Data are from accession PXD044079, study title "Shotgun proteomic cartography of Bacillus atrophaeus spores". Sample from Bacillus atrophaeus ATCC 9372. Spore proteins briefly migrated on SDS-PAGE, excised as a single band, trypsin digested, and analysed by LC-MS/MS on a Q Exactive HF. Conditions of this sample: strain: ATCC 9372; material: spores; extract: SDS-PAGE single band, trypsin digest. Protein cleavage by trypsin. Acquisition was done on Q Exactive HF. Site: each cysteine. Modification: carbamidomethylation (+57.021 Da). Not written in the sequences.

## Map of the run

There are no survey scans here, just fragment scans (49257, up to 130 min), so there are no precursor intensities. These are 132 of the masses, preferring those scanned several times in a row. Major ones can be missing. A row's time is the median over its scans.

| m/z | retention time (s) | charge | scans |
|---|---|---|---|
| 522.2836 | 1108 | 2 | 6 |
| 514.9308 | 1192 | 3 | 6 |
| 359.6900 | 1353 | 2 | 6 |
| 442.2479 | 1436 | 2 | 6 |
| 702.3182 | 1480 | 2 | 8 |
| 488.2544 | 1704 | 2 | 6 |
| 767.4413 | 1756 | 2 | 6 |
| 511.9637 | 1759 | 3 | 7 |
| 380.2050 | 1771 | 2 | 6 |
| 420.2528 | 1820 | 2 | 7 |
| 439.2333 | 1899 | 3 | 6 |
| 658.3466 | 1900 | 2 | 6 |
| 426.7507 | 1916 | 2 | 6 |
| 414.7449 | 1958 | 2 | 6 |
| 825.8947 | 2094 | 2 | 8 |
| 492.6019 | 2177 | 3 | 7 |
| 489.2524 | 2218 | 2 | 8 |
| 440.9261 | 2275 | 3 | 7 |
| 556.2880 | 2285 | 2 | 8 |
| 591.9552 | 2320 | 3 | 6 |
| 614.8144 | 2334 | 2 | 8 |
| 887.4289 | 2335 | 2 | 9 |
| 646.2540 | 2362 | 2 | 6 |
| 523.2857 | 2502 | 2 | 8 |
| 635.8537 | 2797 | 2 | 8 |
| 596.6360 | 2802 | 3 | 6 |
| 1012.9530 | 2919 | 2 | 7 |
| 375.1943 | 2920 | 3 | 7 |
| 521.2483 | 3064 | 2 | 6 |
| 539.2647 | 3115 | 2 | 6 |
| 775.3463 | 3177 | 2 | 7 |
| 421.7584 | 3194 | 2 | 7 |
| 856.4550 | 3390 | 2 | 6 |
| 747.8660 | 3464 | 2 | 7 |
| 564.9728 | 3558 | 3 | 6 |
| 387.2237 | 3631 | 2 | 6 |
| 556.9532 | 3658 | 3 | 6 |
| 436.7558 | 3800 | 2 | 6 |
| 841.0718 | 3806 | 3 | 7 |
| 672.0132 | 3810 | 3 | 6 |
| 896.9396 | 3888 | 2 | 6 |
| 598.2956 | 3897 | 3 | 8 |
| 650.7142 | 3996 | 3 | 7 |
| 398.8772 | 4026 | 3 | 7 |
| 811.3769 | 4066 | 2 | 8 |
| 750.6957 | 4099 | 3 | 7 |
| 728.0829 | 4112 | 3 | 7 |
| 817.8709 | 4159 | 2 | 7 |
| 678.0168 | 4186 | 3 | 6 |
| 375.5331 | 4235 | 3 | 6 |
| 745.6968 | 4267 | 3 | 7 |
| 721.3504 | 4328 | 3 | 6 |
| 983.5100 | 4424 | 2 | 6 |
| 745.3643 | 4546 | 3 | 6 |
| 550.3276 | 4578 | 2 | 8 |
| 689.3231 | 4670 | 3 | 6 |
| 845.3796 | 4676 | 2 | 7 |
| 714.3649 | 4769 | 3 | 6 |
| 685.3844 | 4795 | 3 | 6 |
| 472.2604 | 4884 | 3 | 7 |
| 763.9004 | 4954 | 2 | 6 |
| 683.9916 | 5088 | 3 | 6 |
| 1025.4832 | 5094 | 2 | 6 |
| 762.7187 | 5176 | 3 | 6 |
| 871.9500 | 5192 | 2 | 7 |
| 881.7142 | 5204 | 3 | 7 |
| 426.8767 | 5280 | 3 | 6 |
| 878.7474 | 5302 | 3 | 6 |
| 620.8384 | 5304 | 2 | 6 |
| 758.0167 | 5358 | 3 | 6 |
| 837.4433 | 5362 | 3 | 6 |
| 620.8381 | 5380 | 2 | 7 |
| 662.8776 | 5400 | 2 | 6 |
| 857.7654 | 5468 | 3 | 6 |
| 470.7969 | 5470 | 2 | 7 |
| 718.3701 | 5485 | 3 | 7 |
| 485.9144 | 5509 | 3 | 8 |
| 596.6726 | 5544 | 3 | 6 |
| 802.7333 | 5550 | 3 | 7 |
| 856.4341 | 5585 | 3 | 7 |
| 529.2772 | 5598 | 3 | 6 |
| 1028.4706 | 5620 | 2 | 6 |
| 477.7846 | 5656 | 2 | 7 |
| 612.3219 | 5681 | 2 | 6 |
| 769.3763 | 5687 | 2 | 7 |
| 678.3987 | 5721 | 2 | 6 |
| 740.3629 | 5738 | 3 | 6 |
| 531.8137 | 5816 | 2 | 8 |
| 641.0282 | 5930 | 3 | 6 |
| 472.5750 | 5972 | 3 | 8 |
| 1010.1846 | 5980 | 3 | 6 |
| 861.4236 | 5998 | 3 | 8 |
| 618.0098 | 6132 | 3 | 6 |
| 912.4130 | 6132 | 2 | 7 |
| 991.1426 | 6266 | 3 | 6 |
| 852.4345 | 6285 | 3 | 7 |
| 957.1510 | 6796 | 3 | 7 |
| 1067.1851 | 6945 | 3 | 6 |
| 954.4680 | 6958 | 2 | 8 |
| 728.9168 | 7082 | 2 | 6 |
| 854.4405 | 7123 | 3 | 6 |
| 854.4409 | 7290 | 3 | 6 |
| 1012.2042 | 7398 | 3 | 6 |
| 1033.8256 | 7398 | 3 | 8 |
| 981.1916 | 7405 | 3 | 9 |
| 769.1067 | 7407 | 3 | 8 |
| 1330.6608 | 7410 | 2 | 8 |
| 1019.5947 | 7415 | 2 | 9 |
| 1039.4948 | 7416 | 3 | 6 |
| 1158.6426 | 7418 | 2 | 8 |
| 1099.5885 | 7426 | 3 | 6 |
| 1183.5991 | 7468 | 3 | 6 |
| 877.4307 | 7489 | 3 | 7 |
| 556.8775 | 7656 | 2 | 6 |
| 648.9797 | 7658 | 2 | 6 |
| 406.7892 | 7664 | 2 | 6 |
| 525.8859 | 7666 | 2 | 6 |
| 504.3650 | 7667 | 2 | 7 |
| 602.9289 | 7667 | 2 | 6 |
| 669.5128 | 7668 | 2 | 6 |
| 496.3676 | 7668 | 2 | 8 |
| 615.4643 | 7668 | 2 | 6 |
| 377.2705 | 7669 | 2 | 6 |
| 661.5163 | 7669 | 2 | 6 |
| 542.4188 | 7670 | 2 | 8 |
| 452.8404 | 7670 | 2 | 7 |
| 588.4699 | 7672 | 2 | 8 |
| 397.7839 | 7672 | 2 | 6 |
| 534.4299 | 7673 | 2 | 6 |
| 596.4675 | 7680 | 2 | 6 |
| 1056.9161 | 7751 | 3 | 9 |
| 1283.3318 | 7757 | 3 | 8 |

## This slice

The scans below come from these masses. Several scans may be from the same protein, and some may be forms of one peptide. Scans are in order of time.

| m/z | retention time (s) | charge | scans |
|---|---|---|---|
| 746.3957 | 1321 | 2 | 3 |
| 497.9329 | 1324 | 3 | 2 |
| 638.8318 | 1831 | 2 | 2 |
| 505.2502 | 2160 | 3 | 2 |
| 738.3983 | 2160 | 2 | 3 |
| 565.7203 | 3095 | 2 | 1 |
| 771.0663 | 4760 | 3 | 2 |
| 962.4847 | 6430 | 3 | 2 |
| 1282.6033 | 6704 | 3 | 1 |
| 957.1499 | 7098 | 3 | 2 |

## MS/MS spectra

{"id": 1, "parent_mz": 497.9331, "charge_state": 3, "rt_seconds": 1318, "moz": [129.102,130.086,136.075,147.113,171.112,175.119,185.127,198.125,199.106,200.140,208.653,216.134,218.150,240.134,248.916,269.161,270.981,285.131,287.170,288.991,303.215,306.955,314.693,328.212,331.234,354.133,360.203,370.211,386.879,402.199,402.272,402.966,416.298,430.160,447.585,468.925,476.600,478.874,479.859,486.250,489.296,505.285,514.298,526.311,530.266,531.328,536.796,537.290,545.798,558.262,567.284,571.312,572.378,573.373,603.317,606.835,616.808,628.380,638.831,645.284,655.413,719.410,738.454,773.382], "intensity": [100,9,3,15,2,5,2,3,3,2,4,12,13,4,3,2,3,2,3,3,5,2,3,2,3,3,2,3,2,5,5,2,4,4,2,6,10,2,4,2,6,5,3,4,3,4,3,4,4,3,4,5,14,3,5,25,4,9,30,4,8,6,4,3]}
Annotation:
- 147.113: y1 +K
- 218.150: y2 +A
- 331.234: y3 +L
- 402.272: y4 +A
- 572.378: y6 +GI
- 719.410: y7 +M[Oxidation]
- 360.203: y7²⁺
- 545.798: y10²⁺ +QDK
- 603.317: y11²⁺ +D
- 638.831: y12²⁺ +A
- 468.925: y13³⁺ +K
- 216.134: b2 +SK
- 287.170: b3 +A
- 402.199: b4 +D
- 645.284: b6 +QD
- 773.382: b7 +K
- 129.102: y1-H2O
- 130.086: y1-NH3
- 200.140: y2-H2O
- 655.413: y7-CH4SO
- 328.212: y7-CH4SO²⁺
- 536.796: y10-H2O²⁺
- 537.290: y10-NH3²⁺
- 571.312: y11-CH4SO²⁺
- 606.835: y12-CH4SO²⁺
- 198.125: b2-H2O
- 199.106: b2-NH3
- 269.161: b3-H2O
- 476.600: prec-CH4SO³⁺
- 430.160: ADQD internal
Candidate: SKADQDKM[Oxidation]GIALAK
Confidence in the match: confident, 99%
Alternative assignments: none close
From: Elongation factor G (fusA, A0ABN3ZF15)

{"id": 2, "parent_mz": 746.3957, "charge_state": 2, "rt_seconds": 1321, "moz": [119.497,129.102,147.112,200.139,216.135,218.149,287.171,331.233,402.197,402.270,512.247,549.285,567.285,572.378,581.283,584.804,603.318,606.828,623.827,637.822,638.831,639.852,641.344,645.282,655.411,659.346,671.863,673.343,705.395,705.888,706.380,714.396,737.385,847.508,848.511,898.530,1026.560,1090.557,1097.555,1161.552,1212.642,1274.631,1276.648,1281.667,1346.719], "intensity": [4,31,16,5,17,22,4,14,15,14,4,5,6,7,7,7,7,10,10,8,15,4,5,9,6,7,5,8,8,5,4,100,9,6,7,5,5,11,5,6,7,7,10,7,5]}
The same neutral mass as scan 1, in a different charge state and at about the same time. Shared peaks include scan 1's b6, y1, y2, y3, y4, y6, y11²⁺ and y12²⁺.
Annotation:
- 147.112: y1 +K
- 218.149: y2 +A
- 331.233: y3 +L
- 402.270: y4 +A
- 572.378: y6 +GI
- 847.508: y8 +KM[Oxidation]
- 603.318: y11²⁺ +DQD
- 1276.648: y12 +A
- 638.831: y12²⁺
- 216.135: b2 +SK
- 287.171: b3 +A
- 402.197: b4 +D
- 645.282: b6 +QD
- 1161.552: b11
- 581.283: b11²⁺
- 1274.631: b12 +L
- 637.822: b12²⁺
- 673.343: b13²⁺ +A
- 129.102: y1-H2O
- 200.139: y2-H2O
- 655.411: y7-CH4SO
- 898.530: y9-CH4SO
- 606.828: y12-CH4SO²⁺
- 512.247: b5-H2O
- 1097.555: b11-CH4SO
- 714.396: prec-CH4SO²⁺
- 737.385: prec-H2O²⁺
Candidate: SKADQDKM[Oxidation]GIALAK
Confidence in the match: confident, 99%
Alternative assignments: none close
From: Elongation factor G (fusA, A0ABN3ZF15)

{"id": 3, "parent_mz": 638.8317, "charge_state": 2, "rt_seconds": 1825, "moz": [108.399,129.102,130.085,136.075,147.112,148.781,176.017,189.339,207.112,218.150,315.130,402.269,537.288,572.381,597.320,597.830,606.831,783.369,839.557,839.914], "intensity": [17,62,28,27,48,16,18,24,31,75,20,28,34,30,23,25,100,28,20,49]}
Relative to scan 2, the neutral mass is about 215.13 Da lighter. Recurring here: that scan's y1, y2, y4 and y6.
Annotation:
- 147.112: y1 +K
- 218.150: y2 +A
- 402.269: y4 +AL
- 572.381: y6 +GI
- 315.130: b3 +ADQ
- 129.102: y1-H2O
- 130.085: y1-NH3
- 537.288: y10-NH3²⁺
- 606.831: prec-CH4SO²⁺
Candidate: ADQDKM[Oxidation]GIALAK
Confidence in the match: probable, 90%
Alternative assignments: none close
From: Elongation factor G (fusA, A0ABN3ZF15)

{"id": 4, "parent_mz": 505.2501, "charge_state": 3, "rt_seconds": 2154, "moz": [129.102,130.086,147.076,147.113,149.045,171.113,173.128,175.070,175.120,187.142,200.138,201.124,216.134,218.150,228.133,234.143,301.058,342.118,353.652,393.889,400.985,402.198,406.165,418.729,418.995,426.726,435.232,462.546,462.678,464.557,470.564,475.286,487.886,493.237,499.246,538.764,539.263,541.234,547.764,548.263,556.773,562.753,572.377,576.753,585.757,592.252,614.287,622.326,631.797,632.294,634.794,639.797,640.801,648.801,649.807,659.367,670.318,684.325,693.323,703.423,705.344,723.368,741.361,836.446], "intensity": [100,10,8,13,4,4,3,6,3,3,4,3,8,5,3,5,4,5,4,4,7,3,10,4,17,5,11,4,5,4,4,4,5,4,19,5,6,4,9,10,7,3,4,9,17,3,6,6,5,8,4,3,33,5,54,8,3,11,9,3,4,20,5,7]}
Relative to scan 1, the neutral mass is about 21.95 Da heavier. The peaks in common include scan 1's b2, b4, y1, y2 and y6. Shifted by that mass, divided by the ion's charge: scan 1's y10²⁺ to 556.773, y11²⁺ to 614.287, y12²⁺ to 649.807.
Annotation:
- 147.113: y1 +K
- 218.150: y2 +A
- 572.377: y6
- 703.423: y7 +M
- 556.773: y10²⁺ +QD[Cation:Ca]K
- 614.287: y11²⁺ +D
- 649.807: y12²⁺ +A
- 216.134: b2 +SK
- 402.198: b4 +AD
- 342.118: b6²⁺ +QD[Cation:Ca]
- 406.165: b7²⁺ +K
- 592.252: b11²⁺
- 648.801: b12²⁺ +L
- 684.325: b13²⁺ +A
- 129.102: y1-H2O
- 130.086: y1-NH3
- 200.138: y2-H2O
- 201.124: y2-NH3
- 547.764: y10-H2O²⁺
- 548.263: y10-NH3²⁺
- 640.801: y12-H2O²⁺
- 705.344: y13-NH3²⁺
- 462.678: b8-H2O²⁺
- 639.797: b12-H2O²⁺
- 499.246: prec-H2O³⁺
- 171.113: GI internal
Candidate: SKADQDKMGIALAK with a calcium ion in place of two protons (+37.947 Da); the site is not settled
Confidence in the match: probable, 90%
Alternative assignments: none close
From: Elongation factor G (fusA, A0ABN3ZF15)

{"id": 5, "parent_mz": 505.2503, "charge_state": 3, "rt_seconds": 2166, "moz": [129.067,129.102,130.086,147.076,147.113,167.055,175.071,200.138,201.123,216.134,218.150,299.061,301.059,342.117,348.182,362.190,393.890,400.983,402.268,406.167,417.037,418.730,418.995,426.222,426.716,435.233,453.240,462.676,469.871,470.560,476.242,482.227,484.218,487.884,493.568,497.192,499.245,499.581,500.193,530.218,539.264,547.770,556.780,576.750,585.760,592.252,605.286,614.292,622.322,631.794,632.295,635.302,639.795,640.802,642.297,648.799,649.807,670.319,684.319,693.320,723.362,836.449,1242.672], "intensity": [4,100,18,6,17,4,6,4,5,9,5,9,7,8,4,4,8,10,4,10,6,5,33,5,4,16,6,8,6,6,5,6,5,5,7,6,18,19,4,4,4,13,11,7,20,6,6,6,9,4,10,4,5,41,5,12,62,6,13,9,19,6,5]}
Same precursor as scan 4 and at about the same time. The peaks in common include that scan's b11²⁺, b12²⁺, b13²⁺, y1, y2, y10²⁺, y11²⁺ and y12²⁺.
Annotation:
- 147.113: y1 +K
- 218.150: y2 +A
- 402.268: y4 +AL
- 556.780: y10²⁺
- 614.292: y11²⁺ +D
- 649.807: y12²⁺ +A
- 216.134: b2 +SK
- 342.117: b6²⁺
- 406.167: b7²⁺ +K
- 500.193: b9²⁺ +MG
- 592.252: b11²⁺ +IA
- 648.799: b12²⁺ +L
- 684.319: b13²⁺ +A
- 129.102: y1-H2O
- 130.086: y1-NH3
- 200.138: y2-H2O
- 201.123: y2-NH3
- 547.770: y10-H2O²⁺
- 605.286: y11-H2O²⁺
- 640.802: y12-H2O²⁺
- 462.676: b8-H2O²⁺
- 639.795: b12-H2O²⁺
- 499.245: prec-H2O³⁺
- 499.581: prec-NH3³⁺
Candidate: SKADQDKMGIALAK plus a calcium ion in place of two protons (+37.947 Da), site not determined
Confidence in the match: probable, 90%
Alternative assignments: none close
From: Elongation factor G (fusA, A0ABN3ZF15)

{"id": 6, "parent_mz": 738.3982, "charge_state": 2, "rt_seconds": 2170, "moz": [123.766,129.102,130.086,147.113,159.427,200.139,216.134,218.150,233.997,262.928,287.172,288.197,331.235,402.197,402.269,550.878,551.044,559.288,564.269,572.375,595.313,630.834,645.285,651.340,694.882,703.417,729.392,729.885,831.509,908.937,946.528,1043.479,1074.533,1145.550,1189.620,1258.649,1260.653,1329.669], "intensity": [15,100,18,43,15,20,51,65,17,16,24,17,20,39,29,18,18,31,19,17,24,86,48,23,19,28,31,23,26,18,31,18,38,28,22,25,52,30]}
Relative to scan 2, the neutral mass is about 16.00 Da lighter. Recurring here: that scan's b3, b4, b6, y1, y2, y3, y4 and y6. Shifted by that mass, divided by the ion's charge: that scan's b11 to 1145.550, b12 to 1258.649, y8 to 831.509, y11²⁺ to 595.313, y12 to 1260.653.
Annotation:
- 147.113: y1 +K
- 218.150: y2 +A
- 331.235: y3 +L
- 402.269: y4 +A
- 572.375: y6 +GI
- 703.417: y7 +M
- 831.509: y8 +K
- 946.528: y9 +D
- 1189.620: y11 +DQ
- 595.313: y11²⁺
- 1260.653: y12 +A
- 630.834: y12²⁺
- 694.882: y13²⁺ +K
- 216.134: b2 +SK
- 287.172: b3 +A
- 402.197: b4 +D
- 645.285: b6 +QD
- 1074.533: b10
- 1145.550: b11 +A
- 1258.649: b12 +L
- 1329.669: b13 +A
- 129.102: y1-H2O
- 130.086: y1-NH3
- 200.139: y2-H2O
- 564.269: b11-H2O²⁺
- 729.392: prec-H2O²⁺
- 729.885: prec-NH3²⁺
Candidate: SKADQDKMGIALAK
Confidence in the match: confident, 99%
Alternative assignments: none close
From: Elongation factor G (fusA, A0ABN3ZF15)

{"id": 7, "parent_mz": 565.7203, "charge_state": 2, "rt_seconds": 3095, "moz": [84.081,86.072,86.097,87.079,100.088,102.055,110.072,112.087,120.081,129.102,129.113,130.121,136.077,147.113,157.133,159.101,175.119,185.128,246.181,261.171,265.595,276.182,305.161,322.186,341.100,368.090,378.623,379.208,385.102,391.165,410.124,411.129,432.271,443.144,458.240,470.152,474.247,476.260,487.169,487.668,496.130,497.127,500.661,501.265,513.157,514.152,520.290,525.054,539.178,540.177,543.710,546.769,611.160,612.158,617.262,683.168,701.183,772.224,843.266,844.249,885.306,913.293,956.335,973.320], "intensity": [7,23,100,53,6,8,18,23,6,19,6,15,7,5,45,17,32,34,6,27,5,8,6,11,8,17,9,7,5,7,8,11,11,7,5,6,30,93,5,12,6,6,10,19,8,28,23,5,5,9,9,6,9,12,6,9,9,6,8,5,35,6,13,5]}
Annotation:
- 175.119: y1 +R
- 322.186: y2 +F
- 520.290: y4 +PT
- 185.128: b2 +LA
- 496.130: b4 +EE[Cation:Fe]
- 611.160: b5 +D
- 956.335: b8 +PTF
- 305.161: y2-NH3
- 500.661: y8-NH3²⁺
- 157.133: a2
- 86.097: imm. L/I
- 102.055: imm. E
- 112.087: imm. R-NH3
- 120.081: imm. F
- 129.113: imm. R
Candidate: LAEEDPTFR + an iron(III) ion in place of three protons (+52.911 Da) (site open)
Confidence in the match: probable, 90%
Alternative assignments: none close
From: Elongation factor G (fusA, A0ABN3ZF15)

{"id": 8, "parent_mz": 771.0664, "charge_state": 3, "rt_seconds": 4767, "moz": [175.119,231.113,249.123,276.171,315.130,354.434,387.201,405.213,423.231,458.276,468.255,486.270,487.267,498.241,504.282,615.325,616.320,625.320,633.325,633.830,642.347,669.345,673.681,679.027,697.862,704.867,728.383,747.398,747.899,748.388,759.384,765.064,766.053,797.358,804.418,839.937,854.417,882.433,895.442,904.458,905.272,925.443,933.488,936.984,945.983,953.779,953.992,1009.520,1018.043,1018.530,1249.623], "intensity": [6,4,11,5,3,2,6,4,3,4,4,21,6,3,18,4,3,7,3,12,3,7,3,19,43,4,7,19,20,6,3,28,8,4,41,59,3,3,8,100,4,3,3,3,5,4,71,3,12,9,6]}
Annotation:
- 175.119: y1 +R
- 423.231: y3 +TF
- 633.830: y10²⁺
- 697.862: y12²⁺ +GA
- 747.398: y13²⁺ +V
- 804.418: y14²⁺ +N
- 839.937: y15²⁺ +A
- 904.458: y16²⁺ +E
- 953.992: y17²⁺ +V
- 1018.043: y18²⁺ +K
- 679.027: y18³⁺
- 405.213: b3 +EFK
- 504.282: b4 +V
- 633.325: b5 +E
- 854.417: y6-NH3
- 1249.623: y10-NH3
- 625.320: y10-NH3²⁺
- 1009.520: y18-NH3²⁺
- 387.201: b3-H2O
- 486.270: b4-H2O
- 249.123: a2
- 765.064: prec-H2O³⁺
- 276.171: FK internal
- 315.130: EAN internal
- 747.899: y13²⁺ 13C
Candidate: EFKVEANVGAPQVAYRETFR
Confidence in the match: confident, 99%
Alternative assignments: none close
From: Elongation factor G (fusA, A0ABN3ZF15)

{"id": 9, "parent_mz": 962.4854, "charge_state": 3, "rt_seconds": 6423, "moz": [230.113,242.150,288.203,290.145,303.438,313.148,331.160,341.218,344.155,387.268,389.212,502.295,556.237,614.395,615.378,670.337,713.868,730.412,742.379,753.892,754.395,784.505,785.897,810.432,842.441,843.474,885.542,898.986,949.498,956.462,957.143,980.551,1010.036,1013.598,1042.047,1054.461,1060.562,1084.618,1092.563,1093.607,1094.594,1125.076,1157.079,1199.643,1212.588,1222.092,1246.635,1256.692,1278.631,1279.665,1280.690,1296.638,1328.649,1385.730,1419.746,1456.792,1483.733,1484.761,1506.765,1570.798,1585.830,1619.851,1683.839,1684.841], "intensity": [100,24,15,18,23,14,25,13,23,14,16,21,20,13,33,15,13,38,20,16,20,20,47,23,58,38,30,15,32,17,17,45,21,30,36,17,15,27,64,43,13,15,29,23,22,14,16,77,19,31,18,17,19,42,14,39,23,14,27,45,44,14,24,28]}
Annotation:
- 290.145: y2 +DR
- 389.212: y3 +V
- 502.295: y4 +I
- 615.378: y5 +I
- 730.412: y6 +D
- 980.551: y8 +HL
- 713.868: y12²⁺
- 1483.733: y13 +G
- 742.379: y13²⁺
- 1570.798: y14 +S
- 785.897: y14²⁺
- 842.441: y15²⁺ +I
- 898.986: y16²⁺ +I
- 949.498: y17²⁺ +T
- 1042.047: y19²⁺ +GQ
- 1092.563: y20²⁺ +T
- 1157.079: y21²⁺ +E
- 1328.649: y24²⁺ +TNQ
- 230.113: b2 +TQ
- 331.160: b3 +T
- 1419.746: y13-CH4SO
- 753.892: y14-CH4SO²⁺
- 810.432: y15-CH4SO²⁺
- 1010.036: y19-CH4SO²⁺
- 1060.562: y20-CH4SO²⁺
- 1212.588: y22-NH3²⁺
- 313.148: b3-H2O
- 556.237: b5-NH3
- 956.462: prec-H2O³⁺
- 344.155: QTN internal
- 754.395: y14-CH4SO²⁺ 13C
Candidate: TQTNQETGQTIISGM[Oxidation]GELHLDIIVDR
Confidence in the match: confident, 99%
Alternative assignments: none close
From: Elongation factor G (fusA, A0ABN3ZF15)

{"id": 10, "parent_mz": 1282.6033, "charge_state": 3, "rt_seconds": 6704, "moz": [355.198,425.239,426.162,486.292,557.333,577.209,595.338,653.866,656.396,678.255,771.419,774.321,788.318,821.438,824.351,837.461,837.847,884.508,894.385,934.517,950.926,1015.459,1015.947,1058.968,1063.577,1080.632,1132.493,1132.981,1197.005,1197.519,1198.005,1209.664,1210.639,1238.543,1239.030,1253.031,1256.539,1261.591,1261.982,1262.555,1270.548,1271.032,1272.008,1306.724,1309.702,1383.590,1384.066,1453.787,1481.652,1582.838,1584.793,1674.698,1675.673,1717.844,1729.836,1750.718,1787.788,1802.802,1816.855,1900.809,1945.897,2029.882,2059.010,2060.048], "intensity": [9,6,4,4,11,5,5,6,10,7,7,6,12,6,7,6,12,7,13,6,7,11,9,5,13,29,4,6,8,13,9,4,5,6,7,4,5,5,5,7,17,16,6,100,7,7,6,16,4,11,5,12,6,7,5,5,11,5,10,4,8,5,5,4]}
Annotation:
- 486.292: y4
- 557.333: y5 +A
- 656.396: y6 +V
- 771.419: y7 +D
- 884.508: y8 +I
- 1080.632: y10 +PV
- 1209.664: y11 +E
- 1306.724: y12 +P
- 653.866: y12²⁺
- 1453.787: y13 +F
- 1582.838: y14 +E
- 2059.010: y18
- 1584.793: y27²⁺
- 577.209: b6
- 678.255: b7 +T
- 788.318: b14²⁺
- 1674.698: b15 +V
- 837.847: b15²⁺
- 1787.788: b16 +I
- 894.385: b16²⁺
- 950.926: b17²⁺ +L
- 2029.882: b18 +E
- 1015.459: b18²⁺
- 1058.968: b19²⁺ +S
- 1132.493: b20²⁺ +M[Oxidation]
- 1197.005: b21²⁺ +E
- 1270.548: b22²⁺ +F
- 1383.590: b24²⁺ +PE
- 1481.652: b26²⁺ +PV
- 355.198: y3-H2O
- 425.239: PVID internal
Candidate: DTSTGDTLCDEKDHVILESM[Oxidation]EFPEPVIDVAIEPK
Confidence in the match: confident, 99%
Alternative assignments: none close
From: Elongation factor G (fusA, A0ABN3ZF15)

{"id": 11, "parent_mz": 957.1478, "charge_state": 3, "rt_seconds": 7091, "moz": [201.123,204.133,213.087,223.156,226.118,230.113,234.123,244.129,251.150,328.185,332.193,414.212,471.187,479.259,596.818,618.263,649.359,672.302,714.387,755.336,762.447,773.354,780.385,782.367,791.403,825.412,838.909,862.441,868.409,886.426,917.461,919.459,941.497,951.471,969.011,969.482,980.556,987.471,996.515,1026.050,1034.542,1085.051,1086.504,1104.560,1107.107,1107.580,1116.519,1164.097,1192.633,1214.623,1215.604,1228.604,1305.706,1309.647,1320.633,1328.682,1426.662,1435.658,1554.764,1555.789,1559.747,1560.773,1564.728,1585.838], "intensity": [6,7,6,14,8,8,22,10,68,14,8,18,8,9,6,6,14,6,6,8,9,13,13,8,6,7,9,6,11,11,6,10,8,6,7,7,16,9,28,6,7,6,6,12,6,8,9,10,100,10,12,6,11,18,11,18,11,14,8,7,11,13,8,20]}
Annotation:
- 204.133: y2 +GK
- 332.193: y3 +Q
- 479.259: y4 +F
- 649.359: y6 +GL
- 762.447: y7 +L
- 980.556: y9 +AF
- 1192.633: y11 +PD
- 596.818: y11²⁺
- 1305.706: y12 +I
- 941.497: y17²⁺
- 1309.647: y23²⁺
- 251.150: b2 +LH
- 414.212: b3 +Y
- 672.302: b5 +EE
- 773.354: b6 +T
- 886.426: b7 +I
- 987.471: b8 +T
- 1116.519: b9 +E
- 782.367: b13²⁺
- 838.909: b14²⁺ +I
- 755.336: b6-H2O
- 868.409: b7-H2O
- 223.156: a2
- 213.087: PD internal
- 244.129: DK internal
Candidate: LHYEETITEGFDKIPDAFLGLFQGK via the M+1 peak
Confidence in the match: probable, 90%
Alternative assignments: none close
From: Oxidoreductase (BATR1942_01325, A0ABM5LU34)

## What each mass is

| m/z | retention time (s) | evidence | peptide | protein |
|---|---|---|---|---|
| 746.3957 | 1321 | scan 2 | SKADQDKM[Oxidation]GIALAK | fusA |
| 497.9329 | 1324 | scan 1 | SKADQDKM[Oxidation]GIALAK | fusA |
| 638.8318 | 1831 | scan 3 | ADQDKM[Oxidation]GIALAK | fusA |
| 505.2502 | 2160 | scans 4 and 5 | SKADQDKMGIALAK with a calcium ion in place of two protons (+37.947 Da) (unlocalised) | fusA |
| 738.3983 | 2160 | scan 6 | SKADQDKMGIALAK | fusA |
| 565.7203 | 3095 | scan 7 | LAEEDPTFR and an iron(III) ion in place of three protons (+52.911 Da), position not fixed by the fragments | fusA |
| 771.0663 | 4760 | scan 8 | EFKVEANVGAPQVAYRETFR | fusA |
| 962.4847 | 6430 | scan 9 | TQTNQETGQTIISGM[Oxidation]GELHLDIIVDR | fusA |
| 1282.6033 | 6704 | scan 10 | DTSTGDTLCDEKDHVILESM[Oxidation]EFPEPVIDVAIEPK | fusA |
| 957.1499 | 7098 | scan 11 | LHYEETITEGFDKIPDAFLGLFQGK via the M+1 peak | Oxidoreductase (A0ABM5LU34) |

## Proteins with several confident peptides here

- Scans 1, 2, 3, 4, 5, 6, 7, 8, 9 and 10: 6 peptides of Elongation factor G (fusA, A0ABN3ZF15). These scans cover residues 381-463 and 467-486 of its 692 residues.